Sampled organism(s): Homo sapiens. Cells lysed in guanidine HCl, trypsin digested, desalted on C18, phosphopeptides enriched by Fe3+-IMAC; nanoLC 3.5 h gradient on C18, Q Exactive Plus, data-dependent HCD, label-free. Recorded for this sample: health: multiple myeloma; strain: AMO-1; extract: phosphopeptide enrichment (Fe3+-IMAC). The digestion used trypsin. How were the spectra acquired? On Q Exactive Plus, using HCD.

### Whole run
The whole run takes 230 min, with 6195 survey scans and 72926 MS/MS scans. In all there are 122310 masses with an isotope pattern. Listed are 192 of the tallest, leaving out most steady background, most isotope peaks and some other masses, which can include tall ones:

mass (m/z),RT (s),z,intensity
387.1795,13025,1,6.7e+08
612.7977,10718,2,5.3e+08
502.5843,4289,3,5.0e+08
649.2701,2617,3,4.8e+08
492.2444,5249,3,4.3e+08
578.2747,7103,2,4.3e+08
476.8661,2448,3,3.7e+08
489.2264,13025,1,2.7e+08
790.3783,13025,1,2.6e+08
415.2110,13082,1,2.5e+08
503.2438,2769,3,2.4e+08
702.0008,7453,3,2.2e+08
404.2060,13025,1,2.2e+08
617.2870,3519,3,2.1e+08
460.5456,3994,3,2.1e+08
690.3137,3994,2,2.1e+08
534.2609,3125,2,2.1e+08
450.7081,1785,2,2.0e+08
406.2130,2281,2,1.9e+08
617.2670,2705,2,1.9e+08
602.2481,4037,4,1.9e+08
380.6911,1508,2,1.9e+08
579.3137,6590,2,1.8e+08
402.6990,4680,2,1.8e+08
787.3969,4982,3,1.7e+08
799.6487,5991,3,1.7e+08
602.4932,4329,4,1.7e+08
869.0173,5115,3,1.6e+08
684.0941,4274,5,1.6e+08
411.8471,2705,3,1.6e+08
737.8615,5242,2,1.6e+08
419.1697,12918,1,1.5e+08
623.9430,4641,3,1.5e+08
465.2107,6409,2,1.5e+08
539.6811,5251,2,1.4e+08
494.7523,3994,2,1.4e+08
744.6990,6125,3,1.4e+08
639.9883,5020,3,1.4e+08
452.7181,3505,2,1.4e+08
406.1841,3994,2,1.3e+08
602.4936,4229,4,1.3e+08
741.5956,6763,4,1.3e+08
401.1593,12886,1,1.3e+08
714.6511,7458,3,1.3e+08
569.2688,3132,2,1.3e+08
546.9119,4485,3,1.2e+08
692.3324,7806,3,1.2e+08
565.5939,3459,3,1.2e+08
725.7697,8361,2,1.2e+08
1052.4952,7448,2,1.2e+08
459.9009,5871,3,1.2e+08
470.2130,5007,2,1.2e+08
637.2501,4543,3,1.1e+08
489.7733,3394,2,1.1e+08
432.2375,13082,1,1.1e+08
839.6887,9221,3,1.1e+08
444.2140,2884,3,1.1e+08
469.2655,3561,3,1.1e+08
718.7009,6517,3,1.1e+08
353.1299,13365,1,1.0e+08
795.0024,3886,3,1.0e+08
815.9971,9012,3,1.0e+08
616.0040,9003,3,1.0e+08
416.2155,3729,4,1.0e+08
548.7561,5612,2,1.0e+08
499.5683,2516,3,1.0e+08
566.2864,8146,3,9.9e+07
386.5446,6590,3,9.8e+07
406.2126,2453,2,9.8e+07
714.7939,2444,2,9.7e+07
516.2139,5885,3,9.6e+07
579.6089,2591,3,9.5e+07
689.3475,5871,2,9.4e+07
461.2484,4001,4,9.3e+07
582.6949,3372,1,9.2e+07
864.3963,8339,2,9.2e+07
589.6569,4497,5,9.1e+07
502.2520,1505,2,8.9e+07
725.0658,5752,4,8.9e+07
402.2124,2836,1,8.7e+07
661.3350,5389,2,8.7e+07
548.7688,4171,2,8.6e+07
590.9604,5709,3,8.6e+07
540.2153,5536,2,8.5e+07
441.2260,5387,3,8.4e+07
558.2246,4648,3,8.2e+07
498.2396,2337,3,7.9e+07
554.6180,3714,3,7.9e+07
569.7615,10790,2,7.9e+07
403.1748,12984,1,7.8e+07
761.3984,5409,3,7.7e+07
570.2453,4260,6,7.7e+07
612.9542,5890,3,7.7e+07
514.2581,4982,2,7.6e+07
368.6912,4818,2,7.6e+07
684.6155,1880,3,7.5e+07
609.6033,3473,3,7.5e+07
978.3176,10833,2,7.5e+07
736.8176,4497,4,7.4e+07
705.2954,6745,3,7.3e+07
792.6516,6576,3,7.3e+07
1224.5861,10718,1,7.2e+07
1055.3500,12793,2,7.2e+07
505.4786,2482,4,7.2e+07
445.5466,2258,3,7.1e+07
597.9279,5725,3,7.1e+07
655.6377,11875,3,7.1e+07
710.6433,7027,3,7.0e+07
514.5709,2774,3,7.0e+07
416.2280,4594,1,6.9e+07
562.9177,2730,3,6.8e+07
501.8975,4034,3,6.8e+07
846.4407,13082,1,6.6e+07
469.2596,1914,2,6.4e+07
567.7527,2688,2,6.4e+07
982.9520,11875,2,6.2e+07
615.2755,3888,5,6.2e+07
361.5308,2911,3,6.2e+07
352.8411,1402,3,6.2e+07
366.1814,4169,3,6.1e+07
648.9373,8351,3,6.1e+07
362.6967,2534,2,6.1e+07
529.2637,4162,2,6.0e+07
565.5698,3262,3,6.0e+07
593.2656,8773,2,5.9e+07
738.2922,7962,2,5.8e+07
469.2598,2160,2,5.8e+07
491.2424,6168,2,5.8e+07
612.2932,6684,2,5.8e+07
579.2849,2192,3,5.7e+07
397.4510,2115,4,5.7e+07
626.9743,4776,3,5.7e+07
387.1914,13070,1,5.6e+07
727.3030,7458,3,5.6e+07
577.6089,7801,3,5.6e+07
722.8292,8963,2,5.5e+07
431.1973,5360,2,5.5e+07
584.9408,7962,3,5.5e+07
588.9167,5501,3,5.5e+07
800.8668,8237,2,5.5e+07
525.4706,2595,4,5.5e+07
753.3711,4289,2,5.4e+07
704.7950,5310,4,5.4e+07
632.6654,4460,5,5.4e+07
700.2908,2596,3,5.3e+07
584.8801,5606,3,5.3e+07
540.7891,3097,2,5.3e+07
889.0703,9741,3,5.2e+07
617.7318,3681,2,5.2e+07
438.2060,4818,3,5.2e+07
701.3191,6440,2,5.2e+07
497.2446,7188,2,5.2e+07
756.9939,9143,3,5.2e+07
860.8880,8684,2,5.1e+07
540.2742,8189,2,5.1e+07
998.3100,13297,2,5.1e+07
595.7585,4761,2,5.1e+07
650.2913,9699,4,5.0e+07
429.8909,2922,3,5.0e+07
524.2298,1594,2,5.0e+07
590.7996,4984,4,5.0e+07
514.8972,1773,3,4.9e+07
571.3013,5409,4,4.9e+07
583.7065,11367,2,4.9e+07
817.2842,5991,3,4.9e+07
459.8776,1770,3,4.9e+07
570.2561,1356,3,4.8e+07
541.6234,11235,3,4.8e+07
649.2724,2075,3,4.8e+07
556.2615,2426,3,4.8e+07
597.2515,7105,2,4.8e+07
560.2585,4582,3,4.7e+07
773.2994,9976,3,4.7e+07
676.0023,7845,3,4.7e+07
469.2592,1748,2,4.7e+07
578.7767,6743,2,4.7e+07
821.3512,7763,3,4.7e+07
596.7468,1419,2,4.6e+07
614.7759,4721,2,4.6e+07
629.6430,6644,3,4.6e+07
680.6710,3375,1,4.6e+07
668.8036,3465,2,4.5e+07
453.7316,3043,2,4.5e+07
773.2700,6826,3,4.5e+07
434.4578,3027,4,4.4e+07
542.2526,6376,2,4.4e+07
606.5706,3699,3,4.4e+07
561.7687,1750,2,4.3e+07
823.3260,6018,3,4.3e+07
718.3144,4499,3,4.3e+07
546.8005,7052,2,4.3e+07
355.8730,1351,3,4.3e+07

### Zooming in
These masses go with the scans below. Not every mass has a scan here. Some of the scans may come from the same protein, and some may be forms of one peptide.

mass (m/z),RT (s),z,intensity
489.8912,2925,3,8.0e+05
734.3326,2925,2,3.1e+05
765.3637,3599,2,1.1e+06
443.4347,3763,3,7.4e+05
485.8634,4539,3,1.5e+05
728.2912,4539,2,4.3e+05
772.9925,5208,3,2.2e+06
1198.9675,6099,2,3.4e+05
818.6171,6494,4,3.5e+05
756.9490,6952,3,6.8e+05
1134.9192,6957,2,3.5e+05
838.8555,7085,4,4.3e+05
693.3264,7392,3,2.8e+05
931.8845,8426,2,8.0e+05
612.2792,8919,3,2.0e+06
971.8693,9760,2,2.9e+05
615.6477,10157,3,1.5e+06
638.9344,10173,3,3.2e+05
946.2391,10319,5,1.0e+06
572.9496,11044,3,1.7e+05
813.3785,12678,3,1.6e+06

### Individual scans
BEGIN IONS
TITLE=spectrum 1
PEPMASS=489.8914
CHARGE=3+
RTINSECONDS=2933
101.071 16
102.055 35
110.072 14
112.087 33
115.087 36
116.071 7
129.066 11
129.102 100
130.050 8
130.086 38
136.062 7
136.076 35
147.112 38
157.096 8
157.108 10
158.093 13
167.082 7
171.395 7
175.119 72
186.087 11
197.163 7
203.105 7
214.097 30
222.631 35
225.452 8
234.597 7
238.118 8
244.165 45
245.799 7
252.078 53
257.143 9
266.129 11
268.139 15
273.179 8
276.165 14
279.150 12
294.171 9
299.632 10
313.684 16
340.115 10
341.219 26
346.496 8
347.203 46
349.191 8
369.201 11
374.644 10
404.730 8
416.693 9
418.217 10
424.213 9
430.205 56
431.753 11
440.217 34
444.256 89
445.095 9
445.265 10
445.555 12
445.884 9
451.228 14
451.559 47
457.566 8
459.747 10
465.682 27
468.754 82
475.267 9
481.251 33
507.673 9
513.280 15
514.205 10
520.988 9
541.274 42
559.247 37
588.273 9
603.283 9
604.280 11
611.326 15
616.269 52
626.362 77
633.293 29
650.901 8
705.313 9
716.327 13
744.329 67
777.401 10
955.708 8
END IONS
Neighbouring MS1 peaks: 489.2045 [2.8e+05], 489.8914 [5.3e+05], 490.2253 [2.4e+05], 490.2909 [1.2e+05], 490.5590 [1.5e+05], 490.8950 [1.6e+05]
Likeliest peptide: ARSDEGQLS[Phospho]PATR (99%)
From: Isoform 4 of Plectin (PLEC, Q15149-4) (or a close relative)
Annotated peaks: {"y1": 175.119, "y2": 276.165, "y3": 347.203, "y4": 444.256, "y4(2+)": 222.631, "b3(2+)": 158.093, "b4": 430.205, "b5": 559.247, "b6": 616.269, "b7": 744.329, "y1-18": 157.108, "y5-98": 513.280, "y5-98(2+)": 257.143, "y6-98": 626.362, "y6-98(2+)": 313.684, "b6-18(2+)": 299.632, "a6": 588.273, "a7": 716.327, "immonium Q": 101.071, "immonium E": 102.055, "immonium R-17": 112.087}

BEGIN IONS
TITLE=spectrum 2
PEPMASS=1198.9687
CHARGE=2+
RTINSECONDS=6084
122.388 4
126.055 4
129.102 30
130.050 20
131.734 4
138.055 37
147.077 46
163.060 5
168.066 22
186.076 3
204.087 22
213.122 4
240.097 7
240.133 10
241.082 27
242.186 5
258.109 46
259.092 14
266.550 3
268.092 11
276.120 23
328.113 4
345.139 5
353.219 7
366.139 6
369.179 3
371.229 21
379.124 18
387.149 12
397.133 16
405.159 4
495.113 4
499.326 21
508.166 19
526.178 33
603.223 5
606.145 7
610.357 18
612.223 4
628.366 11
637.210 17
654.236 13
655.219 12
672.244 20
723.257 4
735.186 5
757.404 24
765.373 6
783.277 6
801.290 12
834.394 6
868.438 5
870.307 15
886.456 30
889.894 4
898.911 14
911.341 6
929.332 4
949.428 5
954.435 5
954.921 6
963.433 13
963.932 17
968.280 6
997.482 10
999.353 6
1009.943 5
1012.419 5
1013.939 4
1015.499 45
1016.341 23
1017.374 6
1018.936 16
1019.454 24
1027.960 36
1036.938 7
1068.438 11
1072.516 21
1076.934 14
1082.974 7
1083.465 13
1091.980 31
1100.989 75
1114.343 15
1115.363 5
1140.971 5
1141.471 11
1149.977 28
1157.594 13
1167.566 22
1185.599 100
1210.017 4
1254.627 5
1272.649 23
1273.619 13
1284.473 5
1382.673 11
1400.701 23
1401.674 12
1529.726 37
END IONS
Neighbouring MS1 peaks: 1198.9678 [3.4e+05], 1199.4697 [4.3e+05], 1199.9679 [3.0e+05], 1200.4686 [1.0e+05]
Likeliest peptide: KLEKEEEEGISQES[Phospho]S[Phospho]EEEQ (99%)
From: High mobility group protein HMG-I/HMG-Y (HMGA1, P17096)
Annotated peaks: {"y1": 147.077, "y2": 276.120, "y3": 405.159, "b2": 242.186, "b3": 371.229, "b4": 499.326, "b5": 628.366, "b6": 757.404, "b7": 886.456, "b8": 1015.499, "b9": 1072.516, "b10": 1185.599, "b11": 1272.649, "b12": 1400.701, "b13": 1529.726, "b13(2+)": 765.373, "y1-17": 130.050, "y2-18": 258.109, "y2-17": 259.092, "y3-18": 387.149, "y5-98": 603.223, "y9-98": 1114.343, "y11-98": 1284.473, "b3-18": 353.219, "b5-18": 610.357, "b7-18": 868.438, "b8-18": 997.482, "b11-18": 1254.627, "b12-18": 1382.673, "b17-98(2+)": 1012.419, "b18-98(2+)": 1076.934, "precursor-98(2+)": 1149.977, "int(SQE)": 345.139}

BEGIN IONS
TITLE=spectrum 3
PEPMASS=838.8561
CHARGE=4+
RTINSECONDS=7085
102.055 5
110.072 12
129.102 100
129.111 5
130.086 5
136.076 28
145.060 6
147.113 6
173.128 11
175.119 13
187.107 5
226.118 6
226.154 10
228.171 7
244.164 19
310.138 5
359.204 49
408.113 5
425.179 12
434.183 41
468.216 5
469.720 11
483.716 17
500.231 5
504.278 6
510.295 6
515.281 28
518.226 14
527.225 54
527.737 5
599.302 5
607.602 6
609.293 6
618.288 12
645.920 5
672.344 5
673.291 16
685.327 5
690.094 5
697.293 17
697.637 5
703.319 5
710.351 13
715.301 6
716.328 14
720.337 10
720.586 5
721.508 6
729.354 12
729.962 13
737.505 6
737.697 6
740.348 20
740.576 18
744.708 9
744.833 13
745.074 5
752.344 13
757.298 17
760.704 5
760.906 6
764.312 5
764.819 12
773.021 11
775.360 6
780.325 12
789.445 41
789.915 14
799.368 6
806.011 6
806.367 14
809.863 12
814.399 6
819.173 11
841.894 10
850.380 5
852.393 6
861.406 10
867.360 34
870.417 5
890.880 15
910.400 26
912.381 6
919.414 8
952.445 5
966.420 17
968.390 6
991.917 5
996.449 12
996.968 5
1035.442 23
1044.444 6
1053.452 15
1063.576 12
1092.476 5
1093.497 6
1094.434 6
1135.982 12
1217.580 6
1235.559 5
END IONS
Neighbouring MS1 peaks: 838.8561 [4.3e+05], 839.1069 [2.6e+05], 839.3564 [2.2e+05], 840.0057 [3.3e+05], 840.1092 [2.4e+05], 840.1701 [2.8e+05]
Likeliest peptide: SGSSHAPQDVSLSYPQHHVGNSS[Phospho]PTSTS[Phospho]PSR picked at isotope +1 (45%) or SGSSHAPQDVSLSYPQHHVGNSS[Phospho]PTS[Phospho]TSPSR picked at isotope +1 (10%) or SGSSHAPQDVSLSYPQHHVGNS[Phospho]SPTSTS[Phospho]PSR picked at isotope +1 (10%) or SGSSHAPQDVSLSYPQHHVGNSS[Phospho]PTST[Phospho]SPSR picked at isotope +1 (5%)
From: RNA-binding protein 7 (RBM7, Q9Y580), if the peptide is right
Annotated peaks for the first candidate: {"y1": 175.119, "y3": 359.204, "y8": 912.381, "y17(2+)": 968.390, "y17(3+)": 645.920, "b2": 145.060, "b6": 527.225, "b9": 867.360, "b9(2+)": 434.183, "b10": 966.420, "b10(2+)": 483.716, "b11": 1053.452, "b21(2+)": 1093.497, "y8-98": 814.399, "y17-98(2+)": 919.414, "y19-98(2+)": 1044.444, "b9-18(2+)": 425.179, "b11-18": 1035.442, "b11-18(2+)": 518.226, "b13-18": 1235.559, "b13-18(2+)": 618.288, "int(PQHHV)": 599.302, "immonium H": 110.072, "immonium Y": 136.076}

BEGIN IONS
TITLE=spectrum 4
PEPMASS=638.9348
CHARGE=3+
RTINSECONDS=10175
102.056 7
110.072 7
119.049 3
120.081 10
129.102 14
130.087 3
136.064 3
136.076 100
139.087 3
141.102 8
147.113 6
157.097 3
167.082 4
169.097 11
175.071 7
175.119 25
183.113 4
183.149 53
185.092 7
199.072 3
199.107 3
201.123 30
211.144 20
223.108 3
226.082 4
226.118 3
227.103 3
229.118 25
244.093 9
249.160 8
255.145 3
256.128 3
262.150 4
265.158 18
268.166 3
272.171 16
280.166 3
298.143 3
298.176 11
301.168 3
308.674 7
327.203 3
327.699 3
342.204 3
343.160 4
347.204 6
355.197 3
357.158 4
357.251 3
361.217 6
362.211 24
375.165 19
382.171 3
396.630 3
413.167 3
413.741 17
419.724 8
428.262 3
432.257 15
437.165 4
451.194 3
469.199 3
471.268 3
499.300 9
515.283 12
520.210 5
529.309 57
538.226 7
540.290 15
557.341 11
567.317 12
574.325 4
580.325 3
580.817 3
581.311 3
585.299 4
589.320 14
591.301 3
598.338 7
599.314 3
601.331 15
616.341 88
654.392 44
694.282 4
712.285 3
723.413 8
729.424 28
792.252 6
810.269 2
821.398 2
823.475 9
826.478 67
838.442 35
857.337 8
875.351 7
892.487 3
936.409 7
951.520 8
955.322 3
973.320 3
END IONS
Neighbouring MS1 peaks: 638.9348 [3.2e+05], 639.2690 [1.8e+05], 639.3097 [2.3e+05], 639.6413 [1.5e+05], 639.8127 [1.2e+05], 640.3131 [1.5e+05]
Likeliest peptide: SSSVGS[Phospho]SSS[Phospho]YPISPAVSR (10%) or SSS[Phospho]VGSSS[Phospho]SYPISPAVSR (10%) or SSS[Phospho]VGSSSS[Phospho]YPISPAVSR (10%) or SSSVGS[Phospho]SS[Phospho]SYPISPAVSR (10%)
From: Isoform 4 of Plectin (PLEC, Q15149-4) (or a close relative), if the peptide is right
Annotated peaks for the first candidate: {"y1": 175.119, "y2": 262.150, "y3": 361.217, "y4": 432.257, "y5": 529.309, "y5(2+)": 265.158, "y6": 616.341, "y6(2+)": 308.674, "y7": 729.424, "y8": 826.478, "y8(2+)": 413.741, "b2": 175.071, "y6-17": 599.314, "b3-18": 244.093, "b4-18": 343.160, "int(VG-28)": 129.102, "int(PA-28)": 141.102, "int(VG)": 157.097, "int(SP-18)": 167.082, "int(PA)": 169.097, "int(IS-18)": 183.113, "int(PI-28)": 183.149, "int(SP)": 185.092, "int(IS)": 201.123, "int(PI)": 211.144, "int(SPA)": 256.128, "int(PAV)": 268.166, "int(PIS-18)": 280.166, "int(PIS)": 298.176, "int(SPAV)": 355.197, "immonium Y": 136.076}

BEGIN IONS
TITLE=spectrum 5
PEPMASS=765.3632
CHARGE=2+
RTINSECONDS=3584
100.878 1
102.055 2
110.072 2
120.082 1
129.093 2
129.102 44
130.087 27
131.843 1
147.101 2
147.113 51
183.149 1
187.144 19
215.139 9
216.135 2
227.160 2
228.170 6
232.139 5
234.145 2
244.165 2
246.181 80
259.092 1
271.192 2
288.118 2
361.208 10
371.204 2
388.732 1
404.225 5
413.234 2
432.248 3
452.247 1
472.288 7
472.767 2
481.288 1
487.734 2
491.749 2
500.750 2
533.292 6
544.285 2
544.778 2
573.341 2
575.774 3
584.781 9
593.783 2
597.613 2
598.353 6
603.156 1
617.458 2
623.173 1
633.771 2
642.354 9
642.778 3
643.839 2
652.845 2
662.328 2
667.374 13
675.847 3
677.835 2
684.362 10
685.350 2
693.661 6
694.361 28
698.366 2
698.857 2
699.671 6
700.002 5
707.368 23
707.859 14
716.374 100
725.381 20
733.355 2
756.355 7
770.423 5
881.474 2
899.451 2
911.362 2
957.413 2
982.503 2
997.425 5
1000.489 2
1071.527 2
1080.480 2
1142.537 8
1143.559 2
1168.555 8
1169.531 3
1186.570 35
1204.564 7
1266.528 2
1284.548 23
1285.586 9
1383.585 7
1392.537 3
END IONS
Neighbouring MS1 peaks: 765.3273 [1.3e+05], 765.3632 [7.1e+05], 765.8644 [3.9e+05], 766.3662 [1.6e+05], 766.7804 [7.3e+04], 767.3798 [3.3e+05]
Likeliest peptide: TLTRTS[Phospho]QETADVK (95%)
From: Nuclear pore complex protein Nup93 (NUP93, Q8N1F7)
Annotated peaks: {"y1": 147.113, "y2": 246.181, "y3": 361.208, "y4": 432.248, "y5": 533.292, "b2": 215.139, "b4": 472.288, "b5": 573.341, "b11": 1284.548, "b11(2+)": 642.778, "y1-18": 129.102, "y1-17": 130.087, "y2-18": 228.170, "b6-98": 642.354, "b8-98": 899.451, "b9-18": 1080.480, "b11-98": 1186.570, "b11-18": 1266.528, "b11-98(2+)": 593.783, "b11-18(2+)": 633.771, "a2": 187.144, "precursor-98(2+)": 716.374, "precursor-18(2+)": 756.355, "int(TAD)": 288.118, "immonium E": 102.055}

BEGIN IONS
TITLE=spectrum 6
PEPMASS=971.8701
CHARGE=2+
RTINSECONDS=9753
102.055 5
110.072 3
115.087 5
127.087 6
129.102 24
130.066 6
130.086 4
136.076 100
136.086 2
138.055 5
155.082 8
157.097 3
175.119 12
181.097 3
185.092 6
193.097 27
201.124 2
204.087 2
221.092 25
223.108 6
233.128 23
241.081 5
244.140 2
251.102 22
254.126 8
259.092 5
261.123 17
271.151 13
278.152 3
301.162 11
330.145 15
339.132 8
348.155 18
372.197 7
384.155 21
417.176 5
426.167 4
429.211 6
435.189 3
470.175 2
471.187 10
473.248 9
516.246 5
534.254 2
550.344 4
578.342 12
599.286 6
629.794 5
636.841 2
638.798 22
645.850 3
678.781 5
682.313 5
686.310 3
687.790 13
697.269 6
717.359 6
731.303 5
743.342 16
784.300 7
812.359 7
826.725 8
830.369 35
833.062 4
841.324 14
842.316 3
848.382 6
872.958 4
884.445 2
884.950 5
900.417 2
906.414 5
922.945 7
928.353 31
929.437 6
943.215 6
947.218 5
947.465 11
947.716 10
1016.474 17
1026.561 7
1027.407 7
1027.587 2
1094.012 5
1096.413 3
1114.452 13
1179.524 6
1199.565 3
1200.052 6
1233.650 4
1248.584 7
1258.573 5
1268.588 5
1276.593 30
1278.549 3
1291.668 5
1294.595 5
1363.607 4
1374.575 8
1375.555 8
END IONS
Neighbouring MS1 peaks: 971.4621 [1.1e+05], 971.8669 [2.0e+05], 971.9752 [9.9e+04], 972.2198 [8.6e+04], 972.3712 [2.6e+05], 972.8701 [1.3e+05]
Likeliest peptide: GYYSPYSVSGSGS[Phospho]TAGS[Phospho]R (75%) or GYYSPYSVSGS[Phospho]GSTAGS[Phospho]R (20%)
From: Isoform 4 of Plectin (PLEC, Q15149-4) (or a close relative)
Annotated peaks for the first candidate: {"y1": 175.119, "y4": 470.175, "b2": 221.092, "b3": 384.155, "b4": 471.187, "b6": 731.303, "y2-98": 244.140, "y3-98": 301.162, "y4-98": 372.197, "y5-98": 473.248, "y7-98": 697.269, "y8-98": 784.300, "y9-98": 841.324, "y10-98": 928.353, "y12-98": 1114.452, "y14-98": 1374.575, "y14-98(2+)": 687.790, "a2": 193.097, "int(YSP-18)": 330.145, "int(YSP)": 348.155, "int(SPYS)": 435.189, "int(PYSVS)": 534.254, "immonium Y": 136.076}

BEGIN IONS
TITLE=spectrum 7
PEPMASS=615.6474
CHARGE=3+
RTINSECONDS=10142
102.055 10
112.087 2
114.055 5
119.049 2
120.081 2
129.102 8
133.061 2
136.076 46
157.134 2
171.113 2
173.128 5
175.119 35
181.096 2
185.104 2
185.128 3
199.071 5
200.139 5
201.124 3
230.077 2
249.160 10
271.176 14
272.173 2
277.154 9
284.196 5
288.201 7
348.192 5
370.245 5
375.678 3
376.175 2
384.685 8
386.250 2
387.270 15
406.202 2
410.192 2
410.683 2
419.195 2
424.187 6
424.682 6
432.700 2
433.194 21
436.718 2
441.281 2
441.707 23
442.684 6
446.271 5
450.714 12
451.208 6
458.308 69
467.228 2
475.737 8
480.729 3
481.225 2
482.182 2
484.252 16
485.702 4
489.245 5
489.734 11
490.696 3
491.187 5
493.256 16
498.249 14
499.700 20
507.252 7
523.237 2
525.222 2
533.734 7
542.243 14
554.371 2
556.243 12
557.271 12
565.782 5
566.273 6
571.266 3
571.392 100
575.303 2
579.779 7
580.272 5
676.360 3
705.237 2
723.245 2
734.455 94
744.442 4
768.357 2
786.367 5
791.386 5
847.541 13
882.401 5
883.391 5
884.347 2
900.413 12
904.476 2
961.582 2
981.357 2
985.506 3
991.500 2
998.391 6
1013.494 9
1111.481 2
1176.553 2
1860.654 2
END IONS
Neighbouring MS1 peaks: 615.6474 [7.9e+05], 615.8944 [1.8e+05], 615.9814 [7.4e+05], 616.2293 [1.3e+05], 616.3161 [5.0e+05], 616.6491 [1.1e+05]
Likeliest peptide: KRTS[Phospho]SEDNLYLAVLR (55%) or KRTSS[Phospho]EDNLYLAVLR (40%)
From: Isoform 4 of Plectin (PLEC, Q15149-4)
Annotated peaks for the first candidate: {"y1": 175.119, "y2": 288.201, "y3": 387.270, "y4": 458.308, "y5": 571.392, "y6": 734.455, "y7": 847.541, "y8": 961.582, "b3": 386.250, "b7": 884.347, "b7(2+)": 442.684, "b8": 998.391, "b8(2+)": 499.700, "b9": 1111.481, "b9(2+)": 556.243, "y2-17": 271.176, "y3-17": 370.245, "y4-17": 441.281, "y5-17": 554.371, "b7-98": 786.367, "b8-98": 900.413, "b8-17": 981.357, "b8-98(2+)": 450.714, "b8-18(2+)": 490.696, "b8-17(2+)": 491.187, "b9-98": 1013.494, "b9-98(2+)": 507.252, "b10-98": 1176.553, "int(LA-28)": 157.134, "int(AV)": 171.113, "int(LA)": 185.128, "int(DN)": 230.077, "int(LY-28)": 249.160, "int(LY)": 277.154, "int(LAV)": 284.196, "int(YLA)": 348.192, "immonium E": 102.055, "immonium R-17": 112.087, "immonium Y": 136.076}

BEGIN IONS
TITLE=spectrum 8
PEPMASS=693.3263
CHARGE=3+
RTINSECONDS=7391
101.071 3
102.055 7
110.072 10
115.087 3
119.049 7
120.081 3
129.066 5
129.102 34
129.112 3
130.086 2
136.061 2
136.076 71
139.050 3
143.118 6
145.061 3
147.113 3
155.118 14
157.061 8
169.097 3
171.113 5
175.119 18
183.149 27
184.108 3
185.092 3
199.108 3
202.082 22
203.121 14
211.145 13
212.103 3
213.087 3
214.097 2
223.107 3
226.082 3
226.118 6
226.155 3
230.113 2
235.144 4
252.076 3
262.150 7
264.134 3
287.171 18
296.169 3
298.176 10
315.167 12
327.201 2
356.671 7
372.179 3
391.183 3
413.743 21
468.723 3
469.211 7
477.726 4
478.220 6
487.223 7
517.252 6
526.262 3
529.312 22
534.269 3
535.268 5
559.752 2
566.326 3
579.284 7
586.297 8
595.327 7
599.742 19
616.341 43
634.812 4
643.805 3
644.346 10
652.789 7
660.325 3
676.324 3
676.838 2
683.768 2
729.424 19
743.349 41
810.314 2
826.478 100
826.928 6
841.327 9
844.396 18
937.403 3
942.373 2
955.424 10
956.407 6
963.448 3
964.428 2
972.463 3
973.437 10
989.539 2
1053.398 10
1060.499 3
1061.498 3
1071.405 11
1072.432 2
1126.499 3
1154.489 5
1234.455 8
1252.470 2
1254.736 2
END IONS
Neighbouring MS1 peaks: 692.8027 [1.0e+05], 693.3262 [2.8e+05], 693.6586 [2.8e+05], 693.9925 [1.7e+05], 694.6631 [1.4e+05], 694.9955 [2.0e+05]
Likeliest peptide: S[Phospho]RSSSVGSSSSYPISPAVSR (30%) or SRSSS[Phospho]VGSSSSYPISPAVSR (20%) or SRSS[Phospho]SVGSSSSYPISPAVSR (15%) or SRS[Phospho]SSVGSSSSYPISPAVSR (10%)
From: Isoform 4 of Plectin (PLEC, Q15149-4) (or a close relative), if the peptide is right
Annotated peaks for the first candidate: {"y1": 175.119, "y2": 262.150, "y5": 529.312, "y6": 616.341, "y7": 729.424, "y8": 826.478, "y8(2+)": 413.743, "y9": 989.539, "b5-98": 487.223, "b6-98": 586.297, "b8-18": 810.314, "b11-18": 1071.405, "int(PIS)": 298.176, "immonium R": 129.112, "immonium Y": 136.076}

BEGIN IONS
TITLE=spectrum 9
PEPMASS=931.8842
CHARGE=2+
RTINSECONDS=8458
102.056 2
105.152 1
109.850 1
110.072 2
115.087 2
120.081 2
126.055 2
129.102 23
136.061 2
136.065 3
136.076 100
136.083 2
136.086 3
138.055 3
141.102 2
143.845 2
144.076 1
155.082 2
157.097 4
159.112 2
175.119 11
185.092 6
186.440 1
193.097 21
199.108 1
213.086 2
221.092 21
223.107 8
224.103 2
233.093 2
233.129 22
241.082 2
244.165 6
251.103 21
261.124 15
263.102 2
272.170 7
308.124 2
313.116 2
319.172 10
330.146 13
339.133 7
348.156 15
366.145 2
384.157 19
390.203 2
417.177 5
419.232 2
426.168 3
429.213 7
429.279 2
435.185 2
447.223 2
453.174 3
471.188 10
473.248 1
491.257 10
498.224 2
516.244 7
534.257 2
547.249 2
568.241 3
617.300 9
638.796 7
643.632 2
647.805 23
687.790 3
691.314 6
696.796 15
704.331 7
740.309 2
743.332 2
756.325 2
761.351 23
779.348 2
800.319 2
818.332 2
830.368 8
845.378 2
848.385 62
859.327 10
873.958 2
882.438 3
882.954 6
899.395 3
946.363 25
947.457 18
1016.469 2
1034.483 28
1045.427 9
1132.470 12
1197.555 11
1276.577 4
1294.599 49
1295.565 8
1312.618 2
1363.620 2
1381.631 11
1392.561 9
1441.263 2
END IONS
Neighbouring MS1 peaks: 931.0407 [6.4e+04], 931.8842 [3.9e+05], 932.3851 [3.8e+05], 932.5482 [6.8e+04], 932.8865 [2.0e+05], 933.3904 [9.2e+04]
Likeliest peptide: GYYSPYSVSGSGS[Phospho]TAGSR (80%) or GYYSPYSVSGS[Phospho]GSTAGSR (10%)
From: Isoform 4 of Plectin (PLEC, Q15149-4) (or a close relative)
Annotated peaks for the first candidate: {"y1": 175.119, "y3": 319.172, "y4": 390.203, "y5": 491.257, "y9": 859.327, "y10": 946.363, "y11": 1045.427, "y12": 1132.470, "y14": 1392.561, "y14(2+)": 696.796, "y15(2+)": 740.309, "b2": 221.092, "b3": 384.157, "b4": 471.188, "b5": 568.241, "b7": 818.332, "y5-18": 473.248, "y7-98": 617.300, "y8-98": 704.331, "y9-98": 761.351, "y10-98": 848.385, "y11-98": 947.457, "y12-98": 1034.483, "y13-98": 1197.555, "y14-98": 1294.599, "y14-98(2+)": 647.805, "y14-18(2+)": 687.790, "y15-98": 1381.631, "y15-98(2+)": 691.314, "b3-18": 366.145, "b4-18": 453.174, "b7-18": 800.319, "b8-18": 899.395, "a2": 193.097, "int(SP-28)": 157.097, "int(SP)": 185.092, "int(YS-28)": 223.107, "int(YS-18)": 233.093, "int(PY-28)": 233.129, "int(YS)": 251.103, "int(PY)": 261.124, "int(YSP-18)": 330.146, "int(YSP)": 348.156, "int(SPYS)": 435.185, "int(PYSV)": 447.223, "int(PYSVS)": 534.257, "immonium Y": 136.076}

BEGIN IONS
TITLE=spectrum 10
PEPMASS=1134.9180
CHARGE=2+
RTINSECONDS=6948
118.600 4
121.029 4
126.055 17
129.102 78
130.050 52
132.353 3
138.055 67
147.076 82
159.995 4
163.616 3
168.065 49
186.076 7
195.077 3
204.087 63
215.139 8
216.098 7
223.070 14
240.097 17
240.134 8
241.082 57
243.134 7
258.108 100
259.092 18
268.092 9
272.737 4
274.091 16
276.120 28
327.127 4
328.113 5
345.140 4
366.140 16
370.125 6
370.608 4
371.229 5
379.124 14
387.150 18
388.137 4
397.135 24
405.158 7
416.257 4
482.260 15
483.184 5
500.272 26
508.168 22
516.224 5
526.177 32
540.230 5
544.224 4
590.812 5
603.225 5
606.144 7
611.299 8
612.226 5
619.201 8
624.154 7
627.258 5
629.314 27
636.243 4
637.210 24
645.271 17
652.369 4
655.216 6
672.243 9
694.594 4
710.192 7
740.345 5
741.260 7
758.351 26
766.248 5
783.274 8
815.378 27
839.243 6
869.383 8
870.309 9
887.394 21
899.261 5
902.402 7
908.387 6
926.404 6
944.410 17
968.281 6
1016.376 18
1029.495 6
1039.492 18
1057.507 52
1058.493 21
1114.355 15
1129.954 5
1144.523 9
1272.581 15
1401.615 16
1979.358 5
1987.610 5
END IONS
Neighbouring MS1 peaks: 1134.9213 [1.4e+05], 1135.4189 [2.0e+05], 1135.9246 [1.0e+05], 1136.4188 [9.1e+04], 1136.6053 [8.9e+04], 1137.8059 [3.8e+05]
Relative to scan 2, the neutral mass is about 128.10 Da lighter. Recurring here: scan 2's y1, y2 and y3. Moved by the same mass: scan 2's b3 to 243.134 (b2 here), b4 to 371.229 (b3 here), b5 to 500.272 (b4 here), b6 to 629.314 (b5 here), b7 to 758.351 (b6 here).
Likeliest peptide: LEKEEEEGISQES[Phospho]S[Phospho]EEEQ (99%)
From: High mobility group protein HMG-I/HMG-Y (HMGA1, P17096)
Annotated peaks: {"y1": 147.076, "y2": 276.120, "y3": 405.158, "b2": 243.134, "b3": 371.229, "b4": 500.272, "b5": 629.314, "b6": 758.351, "b7": 887.394, "b8": 944.410, "b9": 1057.507, "b10": 1144.523, "b11": 1272.581, "b12": 1401.615, "y1-17": 130.050, "y2-18": 258.108, "y2-17": 259.092, "y3-18": 387.150, "y3-17": 388.137, "y5-98": 603.225, "y7-98": 899.261, "y9-98": 1114.355, "b4-18": 482.260, "b5-18": 611.299, "b6-18": 740.345, "b7-18": 869.383, "b8-18": 926.404, "b9-18": 1039.492, "a2": 215.139, "int(SQ)": 216.098, "int(SQE-18)": 327.127, "int(SQE)": 345.140}

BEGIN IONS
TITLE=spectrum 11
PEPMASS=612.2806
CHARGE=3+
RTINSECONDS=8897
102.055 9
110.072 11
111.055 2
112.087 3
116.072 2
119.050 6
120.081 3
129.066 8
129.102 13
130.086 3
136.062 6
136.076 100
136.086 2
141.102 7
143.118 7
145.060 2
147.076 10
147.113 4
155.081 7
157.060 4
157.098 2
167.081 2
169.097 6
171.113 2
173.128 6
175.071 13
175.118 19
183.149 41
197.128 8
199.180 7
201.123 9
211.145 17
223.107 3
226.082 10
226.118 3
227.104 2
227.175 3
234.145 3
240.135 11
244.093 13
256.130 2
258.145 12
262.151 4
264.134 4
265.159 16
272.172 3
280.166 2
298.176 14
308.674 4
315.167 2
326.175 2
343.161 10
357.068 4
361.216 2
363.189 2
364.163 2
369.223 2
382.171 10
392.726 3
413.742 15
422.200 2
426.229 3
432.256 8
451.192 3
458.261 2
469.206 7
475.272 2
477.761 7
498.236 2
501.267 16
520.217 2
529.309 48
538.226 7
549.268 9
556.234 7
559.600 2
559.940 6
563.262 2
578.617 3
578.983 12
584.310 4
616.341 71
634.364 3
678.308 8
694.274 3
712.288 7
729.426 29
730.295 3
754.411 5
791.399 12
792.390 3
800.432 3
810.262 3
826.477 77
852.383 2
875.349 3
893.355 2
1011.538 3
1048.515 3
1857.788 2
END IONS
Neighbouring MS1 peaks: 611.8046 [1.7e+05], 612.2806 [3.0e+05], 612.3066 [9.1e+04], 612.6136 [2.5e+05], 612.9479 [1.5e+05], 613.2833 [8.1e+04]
Likeliest peptide: SSSVGSS[Phospho]SSYPISPAVSR (25%) or SSSVGS[Phospho]SSSYPISPAVSR (20%) or SSSVGSSS[Phospho]SYPISPAVSR (20%) or SSSVGSSSS[Phospho]YPISPAVSR (15%)
From: Isoform 4 of Plectin (PLEC, Q15149-4) (or a close relative), if the peptide is right
Annotated peaks for the first candidate: {"y1": 175.118, "y2": 262.151, "y3": 361.216, "y4": 432.256, "y5": 529.309, "y5(2+)": 265.159, "y6": 616.341, "y6(2+)": 308.674, "y7": 729.426, "y8": 826.477, "y8(2+)": 413.742, "b2": 175.071, "b2-18": 157.060, "b3-18": 244.093, "b4-18": 343.161, "a2": 147.076, "int(VG-28)": 129.102, "int(PA-28)": 141.102, "int(AV-28)": 143.118, "int(GS)": 145.060, "int(VG)": 157.098, "int(PA)": 169.097, "int(AV)": 171.113, "int(IS-28)": 173.128, "int(PI-28)": 183.149, "int(IS)": 201.123, "int(PI)": 211.145, "int(AVS-18)": 240.135, "int(SPA)": 256.130, "int(AVS)": 258.145, "int(PIS-18)": 280.166, "int(PIS)": 298.176, "immonium R-17": 112.087, "immonium Y": 136.076}

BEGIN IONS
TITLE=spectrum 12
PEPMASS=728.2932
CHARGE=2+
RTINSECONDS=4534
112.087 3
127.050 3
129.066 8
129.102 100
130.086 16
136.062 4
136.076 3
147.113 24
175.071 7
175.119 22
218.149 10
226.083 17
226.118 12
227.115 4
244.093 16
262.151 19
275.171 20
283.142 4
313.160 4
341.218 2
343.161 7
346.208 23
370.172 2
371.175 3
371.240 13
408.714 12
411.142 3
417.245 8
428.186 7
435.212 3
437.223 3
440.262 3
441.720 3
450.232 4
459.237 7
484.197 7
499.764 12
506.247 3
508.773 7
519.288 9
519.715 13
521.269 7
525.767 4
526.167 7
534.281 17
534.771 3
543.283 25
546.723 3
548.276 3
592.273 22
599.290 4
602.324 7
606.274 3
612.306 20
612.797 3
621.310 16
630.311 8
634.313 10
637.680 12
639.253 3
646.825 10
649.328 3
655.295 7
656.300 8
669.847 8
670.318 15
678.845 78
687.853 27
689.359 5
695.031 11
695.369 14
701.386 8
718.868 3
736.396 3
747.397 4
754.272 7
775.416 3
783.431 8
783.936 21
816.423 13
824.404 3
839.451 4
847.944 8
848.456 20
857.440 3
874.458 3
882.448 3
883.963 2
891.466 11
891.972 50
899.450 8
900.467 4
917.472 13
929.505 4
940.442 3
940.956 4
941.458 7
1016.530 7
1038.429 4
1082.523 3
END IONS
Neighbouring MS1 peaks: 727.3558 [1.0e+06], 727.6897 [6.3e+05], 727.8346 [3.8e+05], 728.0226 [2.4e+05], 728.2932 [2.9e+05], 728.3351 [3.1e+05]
Likeliest peptide: SSS[Phospho]VTS[Phospho]IDKESR (98%)
From: Syntaxin-binding protein 5 (STXBP5, Q5T5C0)
Annotated peaks: {"y1": 175.119, "y2": 262.151, "y4": 519.288, "y5": 634.313, "y6": 747.397, "b2": 175.071, "y7-98": 816.423, "y7-98(2+)": 408.714, "y8-98": 917.472, "y8-98(2+)": 459.237, "y9-98": 1016.530, "y9-98(2+)": 508.773, "y10-98(2+)": 592.273, "b3-98": 244.093, "b4-98": 343.161, "immonium R-17": 112.087}

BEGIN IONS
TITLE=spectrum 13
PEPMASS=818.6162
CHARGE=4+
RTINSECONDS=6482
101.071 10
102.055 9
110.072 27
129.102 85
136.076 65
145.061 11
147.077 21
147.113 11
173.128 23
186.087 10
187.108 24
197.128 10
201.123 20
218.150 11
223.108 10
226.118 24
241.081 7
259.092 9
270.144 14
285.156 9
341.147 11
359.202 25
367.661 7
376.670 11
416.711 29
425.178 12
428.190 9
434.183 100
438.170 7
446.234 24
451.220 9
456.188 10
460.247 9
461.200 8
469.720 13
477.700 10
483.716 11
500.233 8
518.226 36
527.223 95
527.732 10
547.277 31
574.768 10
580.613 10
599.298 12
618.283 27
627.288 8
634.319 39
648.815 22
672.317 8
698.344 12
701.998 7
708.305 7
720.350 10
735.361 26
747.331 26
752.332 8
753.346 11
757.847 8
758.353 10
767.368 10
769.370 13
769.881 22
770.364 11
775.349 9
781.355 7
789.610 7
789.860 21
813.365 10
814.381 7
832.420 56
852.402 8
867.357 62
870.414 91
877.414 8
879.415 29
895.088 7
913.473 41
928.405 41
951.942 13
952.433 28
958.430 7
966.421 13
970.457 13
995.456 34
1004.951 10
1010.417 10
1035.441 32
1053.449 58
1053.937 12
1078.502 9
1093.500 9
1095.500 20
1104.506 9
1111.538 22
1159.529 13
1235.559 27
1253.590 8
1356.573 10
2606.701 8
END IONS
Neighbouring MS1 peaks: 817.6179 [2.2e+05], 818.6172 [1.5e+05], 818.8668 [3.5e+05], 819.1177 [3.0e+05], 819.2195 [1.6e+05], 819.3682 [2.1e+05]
Likeliest peptide: SGSSHAPQDVSLSYPQHHVGNSS[Phospho]PTSTSPSR (95%)
From: RNA-binding protein 7 (RBM7, Q9Y580)
Annotated peaks: {"y3": 359.202, "y4": 446.234, "y5": 547.277, "y6": 634.319, "y7": 735.361, "y8": 832.420, "y8(2+)": 416.711, "y13": 1356.573, "y14(2+)": 747.331, "y17(2+)": 928.405, "b2": 145.061, "b5": 456.188, "b6": 527.223, "b8": 752.332, "b8(2+)": 376.670, "b9": 867.357, "b9(2+)": 434.183, "b10": 966.421, "b10(2+)": 483.716, "b11": 1053.449, "b13": 1253.590, "b13(2+)": 627.288, "b18(2+)": 958.430, "b19(3+)": 672.317, "b21(2+)": 1093.500, "b22(3+)": 758.353, "y9-98(2+)": 451.220, "y12-98": 1159.529, "y14-98(2+)": 698.344, "y17-98(2+)": 879.415, "y21-98(2+)": 1104.506, "b5-18": 438.170, "b8-18(2+)": 367.661, "b9-18(2+)": 425.178, "b11-18": 1035.441, "b11-18(2+)": 518.226, "b12-18(2+)": 574.768, "b13-18": 1235.559, "b13-18(2+)": 618.283, "a5": 428.190, "int(SL-28)": 173.128, "int(VS)": 187.108, "int(SL)": 201.123, "int(PQ)": 226.118, "int(PQD)": 341.147, "int(PQHH)": 500.233, "immonium Q": 101.071, "immonium H": 110.072, "immonium Y": 136.076}

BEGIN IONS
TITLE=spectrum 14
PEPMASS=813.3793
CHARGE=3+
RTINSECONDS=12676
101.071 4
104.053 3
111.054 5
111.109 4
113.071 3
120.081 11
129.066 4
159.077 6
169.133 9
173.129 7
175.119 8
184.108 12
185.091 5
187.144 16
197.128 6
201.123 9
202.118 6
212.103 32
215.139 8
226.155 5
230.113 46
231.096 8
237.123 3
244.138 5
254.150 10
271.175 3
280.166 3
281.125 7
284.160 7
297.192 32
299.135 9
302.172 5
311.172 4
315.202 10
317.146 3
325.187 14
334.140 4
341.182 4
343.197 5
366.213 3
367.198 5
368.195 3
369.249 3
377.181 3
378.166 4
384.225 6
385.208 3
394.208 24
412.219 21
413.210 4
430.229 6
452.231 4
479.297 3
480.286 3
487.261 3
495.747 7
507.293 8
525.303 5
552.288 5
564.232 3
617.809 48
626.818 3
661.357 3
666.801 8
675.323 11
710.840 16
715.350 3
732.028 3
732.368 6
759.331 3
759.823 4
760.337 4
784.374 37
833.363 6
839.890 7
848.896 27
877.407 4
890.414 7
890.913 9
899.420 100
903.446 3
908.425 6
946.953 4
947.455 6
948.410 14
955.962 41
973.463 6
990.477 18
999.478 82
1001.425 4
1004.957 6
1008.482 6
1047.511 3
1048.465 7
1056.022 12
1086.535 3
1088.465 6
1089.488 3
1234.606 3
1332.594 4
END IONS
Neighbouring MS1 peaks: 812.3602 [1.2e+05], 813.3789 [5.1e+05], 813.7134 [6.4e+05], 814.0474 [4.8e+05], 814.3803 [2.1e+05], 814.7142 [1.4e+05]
Likeliest peptide: AGTLSITEFADMLSGNAGGFRS[Phospho]R (99%)
From: Isoform 4 of Plectin (PLEC, Q15149-4) (or a close relative)
Annotated peaks: {"y1": 175.119, "y6": 759.331, "y9": 1001.425, "y10": 1088.465, "y12": 1332.594, "y12(2+)": 666.801, "y14(2+)": 759.823, "y15(2+)": 833.363, "y17(2+)": 948.410, "y18(2+)": 1004.957, "y19(2+)": 1048.465, "b2": 129.066, "b3": 230.113, "b4": 343.197, "b5": 430.229, "y2-98": 244.138, "y6-98": 661.357, "y9-98": 903.446, "y9-98(2+)": 452.231, "y10-98": 990.477, "y10-98(2+)": 495.747, "y11-98(2+)": 552.288, "y12-98": 1234.606, "y12-98(2+)": 617.809, "y13-98(2+)": 675.323, "y14-98(2+)": 710.840, "y15-98(2+)": 784.374, "y16-98(2+)": 848.896, "y17-98(2+)": 899.420, "y18-98(2+)": 955.962, "y19-98(2+)": 999.478, "y20-98(2+)": 1056.022, "b2-18": 111.054, "b3-18": 212.103, "b4-18": 325.187, "b5-18": 412.219, "b6-18": 525.303, "a2": 101.071, "a3": 202.118, "a4": 315.202, "int(GT)": 159.077, "int(LS-28)": 173.129, "int(TL-28)": 187.144, "int(TL-18)": 197.128, "int(LS)": 201.123, "int(TL)": 215.139, "int(TE)": 231.096, "int(TLS-18)": 284.160, "int(TLS)": 302.172, "int(FAD)": 334.140, "int(TEF)": 378.166, "immonium M": 104.053, "immonium F": 120.081}

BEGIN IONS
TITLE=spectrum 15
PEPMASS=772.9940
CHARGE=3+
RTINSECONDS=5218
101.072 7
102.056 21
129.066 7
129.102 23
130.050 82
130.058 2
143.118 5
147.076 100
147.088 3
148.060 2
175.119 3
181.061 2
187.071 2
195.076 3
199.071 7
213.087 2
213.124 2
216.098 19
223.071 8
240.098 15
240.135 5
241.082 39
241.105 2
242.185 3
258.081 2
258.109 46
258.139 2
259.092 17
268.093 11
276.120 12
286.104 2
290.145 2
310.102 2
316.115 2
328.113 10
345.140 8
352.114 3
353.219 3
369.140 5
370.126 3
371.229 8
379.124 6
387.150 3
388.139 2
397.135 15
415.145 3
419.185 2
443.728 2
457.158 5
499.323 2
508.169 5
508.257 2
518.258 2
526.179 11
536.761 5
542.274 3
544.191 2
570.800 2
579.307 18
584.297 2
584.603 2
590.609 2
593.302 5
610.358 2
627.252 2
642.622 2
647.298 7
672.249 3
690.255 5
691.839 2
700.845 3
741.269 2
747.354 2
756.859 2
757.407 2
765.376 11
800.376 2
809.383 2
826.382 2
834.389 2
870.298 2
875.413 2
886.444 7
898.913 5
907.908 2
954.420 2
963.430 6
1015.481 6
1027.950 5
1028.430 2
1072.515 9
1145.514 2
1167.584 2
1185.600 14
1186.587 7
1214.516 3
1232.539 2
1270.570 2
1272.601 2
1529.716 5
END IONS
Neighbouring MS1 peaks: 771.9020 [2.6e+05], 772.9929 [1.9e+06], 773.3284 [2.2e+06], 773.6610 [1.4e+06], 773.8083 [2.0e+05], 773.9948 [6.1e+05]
Relative to scan 2, the neutral mass is about 79.96 Da lighter. The peaks in common include that scan's b7, b8, b9, b10, b13, b13(2+), y1 and y2.
Likeliest peptide: KLEKEEEEGISQES[Phospho]SEEEQ (50%) or KLEKEEEEGISQESS[Phospho]EEEQ (45%)
From: High mobility group protein HMG-I/HMG-Y (HMGA1, P17096)
Annotated peaks for the first candidate: {"y1": 147.076, "y2": 276.120, "b2": 242.185, "b3": 371.229, "b4": 499.323, "b6": 757.407, "b7": 886.444, "b7(2+)": 443.728, "b8": 1015.481, "b8(2+)": 508.257, "b9": 1072.515, "b9(2+)": 536.761, "b10": 1185.600, "b10(2+)": 593.302, "b12(2+)": 700.845, "b13": 1529.716, "b13(2+)": 765.376, "y1-18": 129.066, "y1-17": 130.050, "y2-18": 258.109, "y2-17": 259.092, "y3-18": 387.150, "y3-17": 388.139, "y6-98": 690.255, "b3-18": 353.219, "b5-18": 610.358, "b10-18": 1167.584, "b10-18(2+)": 584.297, "b12-18(2+)": 691.839, "b13-17(2+)": 756.859, "b16-98(2+)": 907.908, "int(EG)": 187.071, "int(SQ)": 216.098, "int(EEG)": 316.115, "int(SQE)": 345.140, "immonium Q": 101.072, "immonium E": 102.056}

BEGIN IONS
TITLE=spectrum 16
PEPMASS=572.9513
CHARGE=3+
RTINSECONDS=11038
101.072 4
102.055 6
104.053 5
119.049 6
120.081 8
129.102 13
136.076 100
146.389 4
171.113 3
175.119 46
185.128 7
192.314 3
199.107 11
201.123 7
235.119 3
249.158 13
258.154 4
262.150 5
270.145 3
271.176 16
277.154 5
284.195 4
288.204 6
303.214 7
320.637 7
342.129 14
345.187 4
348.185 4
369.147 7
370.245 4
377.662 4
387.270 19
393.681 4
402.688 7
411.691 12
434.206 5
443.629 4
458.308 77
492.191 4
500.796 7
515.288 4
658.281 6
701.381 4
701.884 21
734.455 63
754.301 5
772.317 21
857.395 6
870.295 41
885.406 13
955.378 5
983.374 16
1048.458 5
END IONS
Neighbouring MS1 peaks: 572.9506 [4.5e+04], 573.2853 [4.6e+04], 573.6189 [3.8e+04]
Likeliest peptide: RTSS[Phospho]EDNLYLAVLR (90%) or RTS[Phospho]SEDNLYLAVLR (5%)
From: Isoform 4 of Plectin (PLEC, Q15149-4)
Annotated peaks for the first candidate: {"y1": 175.119, "y2": 288.204, "y3": 387.270, "y4": 458.308, "y6": 734.455, "b2": 258.154, "b3": 345.187, "b7": 870.295, "b8": 983.374, "b8(2+)": 492.191, "y2-17": 271.176, "y3-17": 370.245, "b6-98": 658.281, "b7-98": 772.317, "b8-98": 885.406, "b9-98": 1048.458, "a8": 955.378, "int(AV)": 171.113, "int(LA)": 185.128, "int(LY-28)": 249.158, "int(LY)": 277.154, "int(LAV)": 284.195, "immonium E": 102.055, "immonium Y": 136.076}

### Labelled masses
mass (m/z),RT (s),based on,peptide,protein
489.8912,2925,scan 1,ARSDEGQLS[Phospho]PATR,PLEC (or a close relative)
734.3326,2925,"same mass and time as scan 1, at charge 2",ARSDEGQLS[Phospho]PATR,PLEC (or a close relative)
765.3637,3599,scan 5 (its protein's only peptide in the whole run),TLTRTS[Phospho]QETADVK,NUP93 (rests on one peptide)
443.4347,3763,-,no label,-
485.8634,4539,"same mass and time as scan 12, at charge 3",SSS[Phospho]VTS[Phospho]IDKESR,STXBP5
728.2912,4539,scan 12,SSS[Phospho]VTS[Phospho]IDKESR,STXBP5
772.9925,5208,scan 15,KLEKEEEEGISQES[Phospho]SEEEQ (site uncertain),HMGA1
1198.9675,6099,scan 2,KLEKEEEEGISQES[Phospho]S[Phospho]EEEQ,HMGA1
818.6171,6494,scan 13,SGSSHAPQDVSLSYPQHHVGNSS[Phospho]PTSTSPSR,RBM7
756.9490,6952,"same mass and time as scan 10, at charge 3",LEKEEEEGISQES[Phospho]S[Phospho]EEEQ,HMGA1
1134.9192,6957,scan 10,LEKEEEEGISQES[Phospho]S[Phospho]EEEQ,HMGA1
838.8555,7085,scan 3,SGSSHAPQDVSLSYPQHHVGNSS[Phospho]PTSTS[Phospho]PSR picked at isotope +1 (only a guess),"RBM7, if the peptide is right"
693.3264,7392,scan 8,S[Phospho]RSSSVGSSSSYPISPAVSR (only a guess),"PLEC (or a close relative), if the peptide is right"
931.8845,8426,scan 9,GYYSPYSVSGSGS[Phospho]TAGSR (site uncertain),PLEC (or a close relative)
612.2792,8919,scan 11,SSSVGSS[Phospho]SSYPISPAVSR (only a guess),"PLEC (or a close relative), if the peptide is right"
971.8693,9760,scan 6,GYYSPYSVSGSGS[Phospho]TAGS[Phospho]R (site uncertain),PLEC (or a close relative)
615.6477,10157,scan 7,KRTS[Phospho]SEDNLYLAVLR (site uncertain),PLEC
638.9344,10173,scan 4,SSSVGS[Phospho]SSS[Phospho]YPISPAVSR (only a guess),"PLEC (or a close relative), if the peptide is right"
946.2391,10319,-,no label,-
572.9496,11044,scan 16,RTSS[Phospho]EDNLYLAVLR (site uncertain),PLEC
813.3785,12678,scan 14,AGTLSITEFADMLSGNAGGFRS[Phospho]R,PLEC (or a close relative)

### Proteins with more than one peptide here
- Scans 1, 6, 7, 9, 14 and 16: 5 peptides of Isoform 4 of Plectin (PLEC, Q15149-4). These scans cover residues 17-31, 575-587, 4224-4246 and 4473-4490 of its 4547 residues. 3 of the peptides could also come from a close relative. Scans 4, 8 and 11 may belong here too.
- Scans 2, 10 and 15: 2 peptides of High mobility group protein HMG-I/HMG-Y (HMGA1, P17096). These scans cover residues 89-107 of its 107 residues.